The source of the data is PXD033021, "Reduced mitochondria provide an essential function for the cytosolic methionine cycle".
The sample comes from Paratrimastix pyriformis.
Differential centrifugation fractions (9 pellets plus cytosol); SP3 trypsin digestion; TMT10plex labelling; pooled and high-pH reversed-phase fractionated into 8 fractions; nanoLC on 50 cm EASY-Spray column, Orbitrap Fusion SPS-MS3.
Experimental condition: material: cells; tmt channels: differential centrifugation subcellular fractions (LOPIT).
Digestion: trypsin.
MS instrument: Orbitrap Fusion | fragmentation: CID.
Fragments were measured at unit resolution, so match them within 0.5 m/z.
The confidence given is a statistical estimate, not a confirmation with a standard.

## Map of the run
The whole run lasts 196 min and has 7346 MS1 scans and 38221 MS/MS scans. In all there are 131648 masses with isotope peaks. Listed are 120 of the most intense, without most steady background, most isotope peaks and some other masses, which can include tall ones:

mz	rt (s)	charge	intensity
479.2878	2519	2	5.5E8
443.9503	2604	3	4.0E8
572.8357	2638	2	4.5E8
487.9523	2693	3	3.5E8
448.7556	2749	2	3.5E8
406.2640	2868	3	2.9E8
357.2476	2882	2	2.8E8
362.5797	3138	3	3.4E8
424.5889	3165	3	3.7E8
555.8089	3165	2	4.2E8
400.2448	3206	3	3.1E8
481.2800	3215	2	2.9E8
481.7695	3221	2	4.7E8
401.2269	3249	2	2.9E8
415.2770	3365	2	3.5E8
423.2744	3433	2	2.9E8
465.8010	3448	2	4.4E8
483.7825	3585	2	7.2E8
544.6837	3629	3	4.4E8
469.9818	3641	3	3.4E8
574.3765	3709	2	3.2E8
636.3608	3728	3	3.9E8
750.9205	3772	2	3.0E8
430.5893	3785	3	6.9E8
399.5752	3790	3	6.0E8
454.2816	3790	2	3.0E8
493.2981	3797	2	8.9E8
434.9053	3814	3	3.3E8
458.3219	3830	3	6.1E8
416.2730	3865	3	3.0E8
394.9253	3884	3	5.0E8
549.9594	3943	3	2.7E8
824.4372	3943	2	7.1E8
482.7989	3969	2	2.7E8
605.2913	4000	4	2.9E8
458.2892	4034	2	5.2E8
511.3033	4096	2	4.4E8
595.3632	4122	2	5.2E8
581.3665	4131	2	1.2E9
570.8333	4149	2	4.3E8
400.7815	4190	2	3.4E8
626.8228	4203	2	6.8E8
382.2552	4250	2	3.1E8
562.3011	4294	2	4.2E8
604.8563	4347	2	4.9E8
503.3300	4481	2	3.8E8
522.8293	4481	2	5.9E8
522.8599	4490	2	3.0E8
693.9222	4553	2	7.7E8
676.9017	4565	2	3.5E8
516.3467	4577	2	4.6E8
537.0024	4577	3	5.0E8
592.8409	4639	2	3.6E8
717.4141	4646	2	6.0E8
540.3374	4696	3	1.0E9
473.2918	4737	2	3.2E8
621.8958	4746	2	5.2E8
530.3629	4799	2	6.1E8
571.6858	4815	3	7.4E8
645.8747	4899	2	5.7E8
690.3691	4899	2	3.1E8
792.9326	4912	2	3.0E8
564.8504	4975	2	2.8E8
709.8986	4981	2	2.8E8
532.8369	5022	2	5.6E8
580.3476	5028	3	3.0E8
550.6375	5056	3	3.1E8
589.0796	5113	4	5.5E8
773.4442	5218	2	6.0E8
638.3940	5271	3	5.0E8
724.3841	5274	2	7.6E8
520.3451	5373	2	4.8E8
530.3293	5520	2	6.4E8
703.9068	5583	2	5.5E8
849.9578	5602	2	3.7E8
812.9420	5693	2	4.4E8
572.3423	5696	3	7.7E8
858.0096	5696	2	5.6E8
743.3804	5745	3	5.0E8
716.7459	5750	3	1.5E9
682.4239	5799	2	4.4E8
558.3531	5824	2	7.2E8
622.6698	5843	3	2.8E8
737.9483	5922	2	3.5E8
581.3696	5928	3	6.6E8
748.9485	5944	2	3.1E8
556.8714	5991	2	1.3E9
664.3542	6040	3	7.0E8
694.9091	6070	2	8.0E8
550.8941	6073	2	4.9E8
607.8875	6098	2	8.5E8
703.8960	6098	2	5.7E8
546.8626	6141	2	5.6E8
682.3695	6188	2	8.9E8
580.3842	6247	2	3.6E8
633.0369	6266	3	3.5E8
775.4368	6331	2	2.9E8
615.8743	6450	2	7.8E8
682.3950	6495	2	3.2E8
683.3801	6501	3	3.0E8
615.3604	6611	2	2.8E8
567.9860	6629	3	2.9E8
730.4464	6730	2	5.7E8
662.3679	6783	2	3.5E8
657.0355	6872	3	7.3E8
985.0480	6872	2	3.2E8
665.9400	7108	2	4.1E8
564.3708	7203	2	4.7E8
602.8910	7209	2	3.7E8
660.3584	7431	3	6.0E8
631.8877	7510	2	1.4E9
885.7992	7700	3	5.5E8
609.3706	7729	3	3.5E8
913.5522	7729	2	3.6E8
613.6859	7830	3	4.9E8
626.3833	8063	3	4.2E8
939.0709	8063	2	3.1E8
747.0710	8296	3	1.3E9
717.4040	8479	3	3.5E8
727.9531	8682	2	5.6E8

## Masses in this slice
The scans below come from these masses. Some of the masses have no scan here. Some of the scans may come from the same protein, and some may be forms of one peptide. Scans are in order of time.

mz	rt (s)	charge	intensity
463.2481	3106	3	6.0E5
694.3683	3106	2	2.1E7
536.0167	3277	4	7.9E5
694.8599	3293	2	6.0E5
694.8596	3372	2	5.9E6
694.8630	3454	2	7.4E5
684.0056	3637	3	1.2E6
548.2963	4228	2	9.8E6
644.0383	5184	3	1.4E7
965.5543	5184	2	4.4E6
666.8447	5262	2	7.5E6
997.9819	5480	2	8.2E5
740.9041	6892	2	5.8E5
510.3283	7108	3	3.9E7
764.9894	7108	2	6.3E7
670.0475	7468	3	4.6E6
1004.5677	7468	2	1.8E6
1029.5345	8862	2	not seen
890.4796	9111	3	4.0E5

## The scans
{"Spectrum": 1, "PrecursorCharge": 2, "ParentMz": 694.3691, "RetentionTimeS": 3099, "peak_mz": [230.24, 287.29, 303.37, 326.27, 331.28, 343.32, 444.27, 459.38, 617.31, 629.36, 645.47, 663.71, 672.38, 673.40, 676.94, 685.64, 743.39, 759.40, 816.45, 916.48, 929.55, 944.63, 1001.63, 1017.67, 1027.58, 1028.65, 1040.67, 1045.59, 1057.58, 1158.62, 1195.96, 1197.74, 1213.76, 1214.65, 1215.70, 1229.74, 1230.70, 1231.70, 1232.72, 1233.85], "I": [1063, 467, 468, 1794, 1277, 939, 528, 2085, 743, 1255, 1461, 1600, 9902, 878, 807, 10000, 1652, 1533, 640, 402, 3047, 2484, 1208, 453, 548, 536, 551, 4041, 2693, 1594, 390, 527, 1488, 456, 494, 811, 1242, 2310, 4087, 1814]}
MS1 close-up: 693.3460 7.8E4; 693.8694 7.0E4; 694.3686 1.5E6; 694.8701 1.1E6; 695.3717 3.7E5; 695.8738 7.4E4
Marked peaks:
y3 +PAR	343.32
y4 +T	444.27
y6 +GQ	629.36
y7 +N	743.39
y8 +W	929.55
y9 +Q	1057.58
b1 +[TMT6plex]-T	331.28
b2 +Q	459.38
b3 +W	645.47
b4 +N	759.40
b5 +G	816.45
b6 +Q	944.63
b7 +T	1045.59
b9 +PA	1213.76
y3-NH3	326.27
y9-NH3	1040.67
b7-H2O	1027.58
a1	303.37
a3	617.31
a6	916.48
a7	1017.67
p-H2O++	685.64
b9 isotope	1214.65
Plausible peptides: {"[TMT6plex]-TQWNGQTPAR": 0.99}

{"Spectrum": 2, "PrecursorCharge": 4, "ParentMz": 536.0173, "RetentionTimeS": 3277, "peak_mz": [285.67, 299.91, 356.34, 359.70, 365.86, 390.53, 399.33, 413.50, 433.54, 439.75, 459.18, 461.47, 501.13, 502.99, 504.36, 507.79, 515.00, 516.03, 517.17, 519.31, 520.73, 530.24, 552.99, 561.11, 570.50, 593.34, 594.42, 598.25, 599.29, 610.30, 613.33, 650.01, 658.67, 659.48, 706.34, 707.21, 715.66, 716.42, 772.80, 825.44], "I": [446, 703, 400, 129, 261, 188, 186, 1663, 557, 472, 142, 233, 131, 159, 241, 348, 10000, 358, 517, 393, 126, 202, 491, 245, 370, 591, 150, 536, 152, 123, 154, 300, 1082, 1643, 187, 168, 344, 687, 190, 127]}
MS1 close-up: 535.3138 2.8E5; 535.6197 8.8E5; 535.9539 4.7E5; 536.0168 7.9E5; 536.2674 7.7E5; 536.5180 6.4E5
Marked peaks:
y3 +C[Carbamidomethyl]GK[TMT6plex]	593.34
y4++ +H	365.86
y7++ +TC[Carbamidomethyl]L	552.99
y9++ +PD	658.67
b2 +[TMT6plex]-C[Carbamidomethyl]A	461.47
b3 +H	598.25
b3++	299.91
b4++ +L	356.34
b5++ +N	413.50
b7++ +PD	519.31
y3 isotope	594.42
b3 isotope	599.29
Plausible peptides: {"[TMT6plex]-C[Carbamidomethyl]AHLNPDTC[Carbamidomethyl]LHC[Carbamidomethyl]GK[TMT6plex]": 0.99}

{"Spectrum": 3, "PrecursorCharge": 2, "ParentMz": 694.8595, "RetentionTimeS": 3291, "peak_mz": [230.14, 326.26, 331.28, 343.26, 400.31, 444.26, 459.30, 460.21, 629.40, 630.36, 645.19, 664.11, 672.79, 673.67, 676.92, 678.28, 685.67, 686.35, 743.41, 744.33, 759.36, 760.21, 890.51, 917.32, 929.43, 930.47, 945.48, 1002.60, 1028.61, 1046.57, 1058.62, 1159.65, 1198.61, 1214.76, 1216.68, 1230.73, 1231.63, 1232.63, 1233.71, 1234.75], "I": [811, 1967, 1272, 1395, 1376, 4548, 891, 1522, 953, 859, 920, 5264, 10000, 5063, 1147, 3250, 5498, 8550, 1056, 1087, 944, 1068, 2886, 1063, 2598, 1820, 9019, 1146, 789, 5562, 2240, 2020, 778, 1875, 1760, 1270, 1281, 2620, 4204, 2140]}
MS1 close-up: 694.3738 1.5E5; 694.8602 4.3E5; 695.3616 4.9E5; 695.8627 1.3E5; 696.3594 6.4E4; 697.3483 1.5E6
Compared with scan 1, the neutral mass is about 0.98 Da heavier. The peaks in common include scan 1's b1, b2, y3, y4 and y6.
Marked peaks:
y3 +PAR	343.26
y4 +T	444.26
y6 +GQ	629.40
y7 +N[Deamidated]	744.33
y8 +W	930.47
y9 +Q	1058.62
b1 +[TMT6plex]-T	331.28
b2 +Q	459.30
b6	945.48
b7 +T	1046.57
b9 +PA	1214.76
y3-NH3	326.26
b4-NH3	743.41
b7-H2O	1028.61
p-H2O++	685.67
Plausible peptides: {"[TMT6plex]-TQWN[Deamidated]GQTPAR": 0.50, "[TMT6plex]-TQWNGQ[Deamidated]TPAR": 0.45}
Localization is not certain.

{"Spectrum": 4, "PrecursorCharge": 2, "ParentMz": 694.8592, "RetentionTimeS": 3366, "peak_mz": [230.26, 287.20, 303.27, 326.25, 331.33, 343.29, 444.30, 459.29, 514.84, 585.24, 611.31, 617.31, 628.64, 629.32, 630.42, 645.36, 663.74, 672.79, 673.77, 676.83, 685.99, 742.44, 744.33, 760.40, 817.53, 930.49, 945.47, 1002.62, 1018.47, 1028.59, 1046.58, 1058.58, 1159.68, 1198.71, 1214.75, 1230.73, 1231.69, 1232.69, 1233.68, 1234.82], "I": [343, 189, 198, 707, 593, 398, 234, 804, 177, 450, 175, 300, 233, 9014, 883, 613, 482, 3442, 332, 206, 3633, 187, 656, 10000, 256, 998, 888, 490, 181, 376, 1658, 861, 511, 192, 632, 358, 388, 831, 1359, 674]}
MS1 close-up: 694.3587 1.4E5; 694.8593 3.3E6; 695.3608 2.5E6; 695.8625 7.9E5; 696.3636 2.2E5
Compared with scan 1, the neutral mass is about 0.98 Da heavier. Shared peaks include scan 1's b1, b2, b3, y3, y4 and y6.
Marked peaks:
y3 +PAR	343.29
y4 +T	444.30
y6 +GQ	629.32
y7 +N[Deamidated]	744.33
y8 +W	930.49
y9 +Q	1058.58
b1 +[TMT6plex]-T	331.33
b2 +Q	459.29
b3 +W	645.36
b4 +N[Deamidated]	760.40
b5 +G	817.53
b6 +Q	945.47
b7 +T	1046.58
b9 +PA	1214.75
y3-NH3	326.25
y6-H2O	611.31
b4-H2O	742.44
b7-H2O	1028.59
a1	303.27
a3	617.31
p-H2O++	685.99
y6 isotope	630.42
Plausible peptides: {"[TMT6plex]-TQWN[Deamidated]GQTPAR": 0.99}

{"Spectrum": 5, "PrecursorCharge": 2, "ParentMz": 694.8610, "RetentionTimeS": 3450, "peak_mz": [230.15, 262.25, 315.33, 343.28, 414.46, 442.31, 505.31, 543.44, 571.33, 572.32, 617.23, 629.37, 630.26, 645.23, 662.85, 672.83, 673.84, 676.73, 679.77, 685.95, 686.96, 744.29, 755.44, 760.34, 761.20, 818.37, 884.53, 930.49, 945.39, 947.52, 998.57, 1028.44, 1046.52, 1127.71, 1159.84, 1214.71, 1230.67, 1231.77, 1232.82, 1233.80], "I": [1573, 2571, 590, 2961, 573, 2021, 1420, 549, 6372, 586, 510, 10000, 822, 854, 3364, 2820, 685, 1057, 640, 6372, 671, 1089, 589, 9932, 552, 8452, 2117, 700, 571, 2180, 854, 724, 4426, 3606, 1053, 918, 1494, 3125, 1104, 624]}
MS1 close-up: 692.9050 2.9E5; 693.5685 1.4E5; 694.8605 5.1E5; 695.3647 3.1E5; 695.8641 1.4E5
The same precursor as scan 4. The peaks in common include scan 4's b4, b6, b7, b9, y3, y6, y7 and y8.
Marked peaks:
y3 +PAR	343.28
y6 +GQT	629.37
y6++	315.33
y7 +N[Deamidated]	744.29
y8 +W	930.49
b3 +[TMT6plex]-TQW	645.23
b4 +N[Deamidated]	760.34
b6 +GQ	945.39
b7 +T	1046.52
b9 +PA	1214.71
b2-NH3	442.31
b7-H2O	1028.44
a3	617.23
p-H2O++	685.95
y6 isotope	630.26
b4 isotope	761.20
Plausible peptides: {"[TMT6plex]-TQWN[Deamidated]GQTPAR": 0.99}

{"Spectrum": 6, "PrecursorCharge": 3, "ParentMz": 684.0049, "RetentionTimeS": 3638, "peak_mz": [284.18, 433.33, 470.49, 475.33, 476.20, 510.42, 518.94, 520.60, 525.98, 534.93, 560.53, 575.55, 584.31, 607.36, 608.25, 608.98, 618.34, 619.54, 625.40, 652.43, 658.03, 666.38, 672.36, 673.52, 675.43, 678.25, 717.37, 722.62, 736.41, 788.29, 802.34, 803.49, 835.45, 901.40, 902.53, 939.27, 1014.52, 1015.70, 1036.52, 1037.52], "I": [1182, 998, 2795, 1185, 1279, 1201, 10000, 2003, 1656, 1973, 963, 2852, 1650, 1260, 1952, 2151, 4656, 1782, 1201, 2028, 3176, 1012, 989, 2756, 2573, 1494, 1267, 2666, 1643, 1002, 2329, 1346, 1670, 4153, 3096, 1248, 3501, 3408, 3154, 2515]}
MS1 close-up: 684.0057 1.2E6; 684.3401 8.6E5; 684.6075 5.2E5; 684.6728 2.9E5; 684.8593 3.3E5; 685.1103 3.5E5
Marked peaks:
y7	802.34
y8++ +H	470.49
y9 +P	1036.52
y9++	518.94
y10++ +L	575.55
y15++	788.29
b2 +[TMT6plex]-MD	476.20
b4 +AA	618.34
b7 +PGE	901.40
b8 +L	1014.52
p-H2O+++	678.25
y7 isotope	803.49
y9 isotope	1037.52
Plausible peptides: {"[TMT6plex]-MDAAPGELPHEQQGQGR": 0.90}

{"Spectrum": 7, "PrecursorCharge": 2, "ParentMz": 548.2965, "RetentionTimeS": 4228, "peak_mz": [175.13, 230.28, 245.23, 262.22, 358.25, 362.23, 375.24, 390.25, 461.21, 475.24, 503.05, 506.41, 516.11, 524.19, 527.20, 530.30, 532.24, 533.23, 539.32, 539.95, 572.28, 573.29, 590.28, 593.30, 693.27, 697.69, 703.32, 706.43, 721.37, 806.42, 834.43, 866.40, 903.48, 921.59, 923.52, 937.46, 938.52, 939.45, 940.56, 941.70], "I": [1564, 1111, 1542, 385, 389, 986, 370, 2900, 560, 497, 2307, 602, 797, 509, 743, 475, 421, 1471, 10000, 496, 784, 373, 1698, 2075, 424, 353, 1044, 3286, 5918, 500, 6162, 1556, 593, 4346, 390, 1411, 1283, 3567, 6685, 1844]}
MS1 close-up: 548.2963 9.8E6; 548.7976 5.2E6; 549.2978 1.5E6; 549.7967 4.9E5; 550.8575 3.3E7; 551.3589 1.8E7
Marked peaks:
y1 +R	175.13
y2 +S	262.22
y3 +I	375.24
y4 +M	506.41
y5 +S	593.30
y6 +I	706.43
b1 +[TMT6plex]-C[Carbamidomethyl]	390.25
b3 +IS	590.28
b4 +M	721.37
b5 +I	834.43
b6 +S	921.59
y3-NH3	358.25
b3-H2O	572.28
b4-H2O	703.32
b6-H2O	903.48
a1	362.23
a2	475.24
a5	806.42
p-H2O++	539.32
Plausible peptides: {"[TMT6plex]-C[Carbamidomethyl]ISMISR": 0.99}

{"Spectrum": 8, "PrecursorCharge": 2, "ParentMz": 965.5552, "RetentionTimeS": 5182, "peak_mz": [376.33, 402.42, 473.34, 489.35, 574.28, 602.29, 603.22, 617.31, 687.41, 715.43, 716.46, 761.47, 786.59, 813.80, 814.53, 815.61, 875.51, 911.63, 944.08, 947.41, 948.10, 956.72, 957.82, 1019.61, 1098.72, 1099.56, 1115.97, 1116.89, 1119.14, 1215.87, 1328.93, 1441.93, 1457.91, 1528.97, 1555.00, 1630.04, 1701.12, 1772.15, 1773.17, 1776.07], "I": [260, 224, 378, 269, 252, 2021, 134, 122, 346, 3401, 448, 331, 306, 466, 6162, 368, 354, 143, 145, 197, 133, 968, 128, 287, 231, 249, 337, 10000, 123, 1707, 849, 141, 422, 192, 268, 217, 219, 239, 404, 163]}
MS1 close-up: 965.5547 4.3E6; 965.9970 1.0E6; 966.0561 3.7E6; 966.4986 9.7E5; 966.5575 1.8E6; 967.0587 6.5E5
Marked peaks:
y1 +K[TMT6plex]	376.33
y2 +L	489.35
y5 +GSQ	761.47
y6 +N	875.51
y8 +GS	1019.61
y9 +P	1116.89
y10 +V	1215.87
y11 +I	1328.93
y12 +E	1457.91
y14 +TA	1630.04
b2 +[TMT6plex]-AT	402.42
b3 +A	473.34
b4 +E	602.29
b5 +I	715.43
b6 +V	814.53
b7 +P	911.63
b14	1555.00
y9-H2O	1098.72
y9-NH3	1099.56
a4	574.28
a6	786.59
p-H2O++	956.72
b4 isotope	603.22
b5 isotope	716.46
Plausible peptides: {"[TMT6plex]-ATAEIVPGSNGSQLK[TMT6plex]": 0.99}

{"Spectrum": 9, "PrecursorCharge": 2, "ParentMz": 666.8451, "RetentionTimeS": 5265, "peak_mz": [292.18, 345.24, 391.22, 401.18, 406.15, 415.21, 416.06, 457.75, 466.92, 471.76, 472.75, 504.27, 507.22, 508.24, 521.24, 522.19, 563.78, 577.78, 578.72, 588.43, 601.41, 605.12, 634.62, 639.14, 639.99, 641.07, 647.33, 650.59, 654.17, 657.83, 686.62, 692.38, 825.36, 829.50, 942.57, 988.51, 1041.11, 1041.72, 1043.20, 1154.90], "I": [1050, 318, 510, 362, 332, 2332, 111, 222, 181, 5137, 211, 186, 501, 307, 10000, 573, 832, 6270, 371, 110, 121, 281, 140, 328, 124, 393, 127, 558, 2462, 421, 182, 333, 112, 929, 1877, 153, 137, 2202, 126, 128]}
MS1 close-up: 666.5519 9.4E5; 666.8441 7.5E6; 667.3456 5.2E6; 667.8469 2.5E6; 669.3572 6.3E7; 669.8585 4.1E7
Marked peaks:
y2 +IC[Carbamidomethyl]	292.18
y3 +V	391.22
b1 +[TMT6plex]-D	345.24
b3 +YP	605.12
b4 +S	692.38
b5 +H	829.50
b5++	415.21
b6 +I	942.57
b6++	471.76
b7 +V	1041.72
b7++	521.24
b8++ +I	577.78
p-H2O++	657.83
Plausible peptides: {"[TMT6plex]-DYPSHIVIC[Carbamidomethyl]": 0.99}

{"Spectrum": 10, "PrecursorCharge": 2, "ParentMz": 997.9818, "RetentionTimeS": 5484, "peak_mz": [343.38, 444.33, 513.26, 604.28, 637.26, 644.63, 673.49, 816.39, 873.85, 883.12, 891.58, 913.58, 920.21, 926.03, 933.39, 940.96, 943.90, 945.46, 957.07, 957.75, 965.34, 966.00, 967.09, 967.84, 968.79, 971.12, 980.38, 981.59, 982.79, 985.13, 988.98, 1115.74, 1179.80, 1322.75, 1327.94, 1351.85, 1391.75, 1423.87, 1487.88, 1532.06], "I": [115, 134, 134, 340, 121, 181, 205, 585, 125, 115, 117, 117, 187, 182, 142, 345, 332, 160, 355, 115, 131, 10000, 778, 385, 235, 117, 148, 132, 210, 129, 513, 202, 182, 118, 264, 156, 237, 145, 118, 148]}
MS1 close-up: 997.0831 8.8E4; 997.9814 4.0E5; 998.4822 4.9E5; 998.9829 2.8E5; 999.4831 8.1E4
Marked peaks:
y12	1391.75
b3 +[TMT6plex]-TLC[Carbamidomethyl]	604.28
b5 +PD	816.39
b9	1322.75
p-H2O++	988.98
Plausible peptides: {"[TMT6plex]-TLC[Carbamidomethyl]PDEMM[Oxidation]VTNVSPR": 0.45, "[TMT6plex]-TLC[Carbamidomethyl]PDEM[Oxidation]MVTNVSPR": 0.45}
Localization is not certain.

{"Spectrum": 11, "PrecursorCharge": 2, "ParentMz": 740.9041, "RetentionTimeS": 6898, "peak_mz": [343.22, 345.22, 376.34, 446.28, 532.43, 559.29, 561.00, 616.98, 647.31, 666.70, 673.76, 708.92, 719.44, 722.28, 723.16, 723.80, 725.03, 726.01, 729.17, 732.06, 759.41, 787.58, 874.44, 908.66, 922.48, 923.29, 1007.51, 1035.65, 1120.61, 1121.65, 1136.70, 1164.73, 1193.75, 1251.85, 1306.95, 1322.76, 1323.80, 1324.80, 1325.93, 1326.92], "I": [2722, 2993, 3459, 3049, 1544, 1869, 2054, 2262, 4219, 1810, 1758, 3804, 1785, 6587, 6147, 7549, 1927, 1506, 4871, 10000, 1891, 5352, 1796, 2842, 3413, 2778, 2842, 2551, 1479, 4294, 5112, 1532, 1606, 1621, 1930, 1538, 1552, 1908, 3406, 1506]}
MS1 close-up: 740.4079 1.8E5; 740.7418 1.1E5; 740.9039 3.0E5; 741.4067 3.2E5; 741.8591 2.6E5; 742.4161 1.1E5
Marked peaks:
y3 +GIR	345.22
y6 +WVE	759.41
y7 +Y	922.48
y8 +L	1035.65
y9 +E	1164.73
b2 +[TMT6plex]-SE	446.28
b3 +L	559.29
b4 +Y	722.28
b5 +W	908.66
b6 +V	1007.51
b7 +E	1136.70
b8 +G	1193.75
b9 +I	1306.95
p-H2O++	732.06
Plausible peptides: {"[TMT6plex]-SELYWVEGIR": 0.99}

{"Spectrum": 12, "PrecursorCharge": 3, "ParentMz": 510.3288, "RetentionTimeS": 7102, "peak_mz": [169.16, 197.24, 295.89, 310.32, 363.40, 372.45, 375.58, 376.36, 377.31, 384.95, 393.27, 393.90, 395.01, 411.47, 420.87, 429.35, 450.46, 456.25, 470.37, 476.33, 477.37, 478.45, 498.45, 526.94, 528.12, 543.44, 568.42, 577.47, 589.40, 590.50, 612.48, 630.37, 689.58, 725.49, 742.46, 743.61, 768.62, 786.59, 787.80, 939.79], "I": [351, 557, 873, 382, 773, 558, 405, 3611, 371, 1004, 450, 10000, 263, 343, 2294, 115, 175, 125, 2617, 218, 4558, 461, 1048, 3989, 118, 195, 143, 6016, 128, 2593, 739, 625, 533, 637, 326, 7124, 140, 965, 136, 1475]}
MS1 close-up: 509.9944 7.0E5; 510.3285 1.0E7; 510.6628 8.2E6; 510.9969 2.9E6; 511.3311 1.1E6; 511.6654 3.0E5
Marked peaks:
y1 +K[TMT6plex]	376.36
y2 +T	477.37
y3 +I	590.50
y3++	295.89
y4 +V	689.58
y5 +P	786.59
y5++	393.90
b3 +[TMT6plex]-DVV	543.44
b4 +S	630.37
b5 +I	743.61
b5++	372.45
b6++ +P	420.87
b7 +V	939.79
b7++	470.37
b8++ +I	526.94
b9++ +T	577.47
y5-H2O++	384.95
b4-H2O	612.48
b5-H2O	725.49
b5-H2O++	363.40
y1 isotope	377.31
y2 isotope	478.45
Plausible peptides: {"[TMT6plex]-DVVSIPVITK[TMT6plex]": 0.99}

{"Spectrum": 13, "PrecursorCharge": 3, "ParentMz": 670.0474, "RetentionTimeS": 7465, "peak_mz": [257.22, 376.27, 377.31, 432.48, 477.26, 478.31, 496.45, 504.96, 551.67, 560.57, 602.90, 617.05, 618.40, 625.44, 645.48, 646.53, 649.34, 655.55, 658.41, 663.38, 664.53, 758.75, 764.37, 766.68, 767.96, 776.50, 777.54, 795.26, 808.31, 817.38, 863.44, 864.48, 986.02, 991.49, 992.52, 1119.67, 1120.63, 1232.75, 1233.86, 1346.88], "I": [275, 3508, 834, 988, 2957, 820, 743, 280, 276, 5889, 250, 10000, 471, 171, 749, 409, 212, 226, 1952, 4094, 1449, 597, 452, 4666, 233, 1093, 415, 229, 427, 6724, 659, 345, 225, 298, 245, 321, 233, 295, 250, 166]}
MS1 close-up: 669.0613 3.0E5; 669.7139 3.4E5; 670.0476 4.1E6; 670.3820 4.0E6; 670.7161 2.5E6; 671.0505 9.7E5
Marked peaks:
y1 +K[TMT6plex]	376.27
y2 +T	477.26
y3 +W	663.38
y4 +I	776.50
b4	649.34
b5 +D	764.37
b6 +V	863.44
b6++	432.48
b7 +Q	991.49
b7++	496.45
b8 +Q	1119.67
b8++	560.57
b9 +L	1232.75
b9++	617.05
b11++ +IW	766.68
b12++ +T	817.38
y3-H2O	645.48
y1 isotope	377.31
y2 isotope	478.31
y3-H2O isotope	646.53
y3 isotope	664.53
y4 isotope	777.54
b6 isotope	864.48
b8 isotope	1120.63
b9 isotope	1233.86
Plausible peptides: {"[TMT6plex]-AQGYDVQQLIWTK[TMT6plex]": 0.99}

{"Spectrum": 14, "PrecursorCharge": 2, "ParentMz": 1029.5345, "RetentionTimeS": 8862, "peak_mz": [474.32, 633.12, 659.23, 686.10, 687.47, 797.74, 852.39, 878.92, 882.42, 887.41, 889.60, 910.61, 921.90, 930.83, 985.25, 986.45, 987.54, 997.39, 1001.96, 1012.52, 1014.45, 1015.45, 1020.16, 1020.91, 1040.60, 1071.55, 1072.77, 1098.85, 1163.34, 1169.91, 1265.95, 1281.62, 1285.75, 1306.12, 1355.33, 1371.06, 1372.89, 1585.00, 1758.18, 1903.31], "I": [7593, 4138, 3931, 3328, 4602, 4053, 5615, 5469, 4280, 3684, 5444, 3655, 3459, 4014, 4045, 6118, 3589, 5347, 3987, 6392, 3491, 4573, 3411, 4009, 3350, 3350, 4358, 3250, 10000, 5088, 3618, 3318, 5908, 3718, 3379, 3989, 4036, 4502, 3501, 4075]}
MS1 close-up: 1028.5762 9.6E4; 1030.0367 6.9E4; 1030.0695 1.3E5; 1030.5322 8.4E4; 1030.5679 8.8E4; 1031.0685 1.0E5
Marked peaks: none made
Plausible peptides: unidentified

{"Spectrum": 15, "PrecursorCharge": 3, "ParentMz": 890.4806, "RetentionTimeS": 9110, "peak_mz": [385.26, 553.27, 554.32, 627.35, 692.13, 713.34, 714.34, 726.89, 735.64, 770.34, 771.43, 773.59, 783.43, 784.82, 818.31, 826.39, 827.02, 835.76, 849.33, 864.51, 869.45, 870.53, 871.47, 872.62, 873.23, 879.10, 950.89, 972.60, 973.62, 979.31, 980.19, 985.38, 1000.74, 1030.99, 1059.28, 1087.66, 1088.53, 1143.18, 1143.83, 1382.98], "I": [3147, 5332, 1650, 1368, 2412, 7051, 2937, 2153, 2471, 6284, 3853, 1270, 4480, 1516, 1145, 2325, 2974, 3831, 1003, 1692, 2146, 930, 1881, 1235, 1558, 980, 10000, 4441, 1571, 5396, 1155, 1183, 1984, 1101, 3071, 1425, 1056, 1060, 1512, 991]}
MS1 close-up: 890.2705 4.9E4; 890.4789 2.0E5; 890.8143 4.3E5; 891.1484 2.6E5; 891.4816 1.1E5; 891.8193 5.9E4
Marked peaks:
y3 +PLR	385.26
y5 +PA	553.27
y6 +C[Carbamidomethyl]	713.34
y7 +G	770.34
y8 +V	869.45
y16++	849.33
b7	871.47
b8 +T	972.60
b11++ +PAL	627.35
b12++ +E	692.13
b13++ +S	735.64
b15++ +LS	835.76
b18++ +MVG	979.31
b19++ +C[Carbamidomethyl]	1059.28
b21++ +PA	1143.18
b15-H2O++	826.39
b13-H2O++ or b13-NH3++	726.89
y18++ or b17++	950.89
y5 isotope	554.32
y6 isotope	714.34
y7 isotope	771.43
y8 isotope	870.53
b7 isotope	872.62
b8 isotope	973.62
Plausible peptides: {"[TMT6plex]-LLADGATTPALESLSMVGC[Carbamidomethyl]PAPLR": 0.90}

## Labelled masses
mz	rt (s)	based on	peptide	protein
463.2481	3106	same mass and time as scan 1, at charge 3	[TMT6plex]-TQWNGQTPAR	dihydropyrimidine dehydrogenase (NADP(+)) (A0ABQ8UI72)
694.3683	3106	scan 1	[TMT6plex]-TQWNGQTPAR	dihydropyrimidine dehydrogenase (NADP(+)) (A0ABQ8UI72)
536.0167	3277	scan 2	[TMT6plex]-C[Carbamidomethyl]AHLNPDTC[Carbamidomethyl]LHC[Carbamidomethyl]GK[TMT6plex]	dihydropyrimidine dehydrogenase (NADP(+)) (A0ABQ8UI72)
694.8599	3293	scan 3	[TMT6plex]-TQWN[Deamidated]GQTPAR (site uncertain)	dihydropyrimidine dehydrogenase (NADP(+)) (A0ABQ8UI72)
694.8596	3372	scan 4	[TMT6plex]-TQWN[Deamidated]GQTPAR	dihydropyrimidine dehydrogenase (NADP(+)) (A0ABQ8UI72)
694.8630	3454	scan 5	[TMT6plex]-TQWN[Deamidated]GQTPAR	dihydropyrimidine dehydrogenase (NADP(+)) (A0ABQ8UI72)
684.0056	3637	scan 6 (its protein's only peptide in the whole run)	[TMT6plex]-MDAAPGELPHEQQGQGR	GPI mannosyltransferase I (A0ABQ8UMK2) (rests on one peptide)
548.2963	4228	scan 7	[TMT6plex]-C[Carbamidomethyl]ISMISR	dihydropyrimidine dehydrogenase (NADP(+)) (A0ABQ8UI72)
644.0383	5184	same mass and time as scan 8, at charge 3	[TMT6plex]-ATAEIVPGSNGSQLK[TMT6plex]	Membrane protein (A0ABQ8ULF5)
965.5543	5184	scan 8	[TMT6plex]-ATAEIVPGSNGSQLK[TMT6plex]	Membrane protein (A0ABQ8ULF5)
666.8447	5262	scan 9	[TMT6plex]-DYPSHIVIC[Carbamidomethyl]	dihydropyrimidine dehydrogenase (NADP(+)) (A0ABQ8UI72)
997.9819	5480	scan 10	[TMT6plex]-TLC[Carbamidomethyl]PDEMM[Oxidation]VTNVSPR (site uncertain)	dihydropyrimidine dehydrogenase (NADP(+)) (A0ABQ8UI72)
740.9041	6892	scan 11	[TMT6plex]-SELYWVEGIR	dihydropyrimidine dehydrogenase (NADP(+)) (A0ABQ8UI72)
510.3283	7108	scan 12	[TMT6plex]-DVVSIPVITK[TMT6plex]	dihydropyrimidine dehydrogenase (NADP(+)) (A0ABQ8UI72)
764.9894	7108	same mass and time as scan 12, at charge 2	[TMT6plex]-DVVSIPVITK[TMT6plex]	dihydropyrimidine dehydrogenase (NADP(+)) (A0ABQ8UI72)
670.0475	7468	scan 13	[TMT6plex]-AQGYDVQQLIWTK[TMT6plex]	Membrane protein (A0ABQ8ULF5)
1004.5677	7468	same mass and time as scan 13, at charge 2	[TMT6plex]-AQGYDVQQLIWTK[TMT6plex]	Membrane protein (A0ABQ8ULF5)
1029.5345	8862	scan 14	unknown	-
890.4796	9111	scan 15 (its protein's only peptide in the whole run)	[TMT6plex]-LLADGATTPALESLSMVGC[Carbamidomethyl]PAPLR	Uncharacterized protein (A0ABQ8USP7) (rests on one peptide)

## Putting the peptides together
- Scans 1, 2, 3, 4, 5, 7, 9, 10, 11 and 12: 7 peptides of dihydropyrimidine dehydrogenase (NADP(+)) (PAPYR_7651, A0ABQ8UI72). These scans cover residues 561-575, 602-611, 616-624, 684-693, 777-783, 848-857 and 899-912 of its 1017 residues.
- Scans 8 and 13: 2 peptides of Membrane protein (PAPYR_5999, A0ABQ8ULF5). These scans cover residues 180-194 and 250-262 of its 269 residues.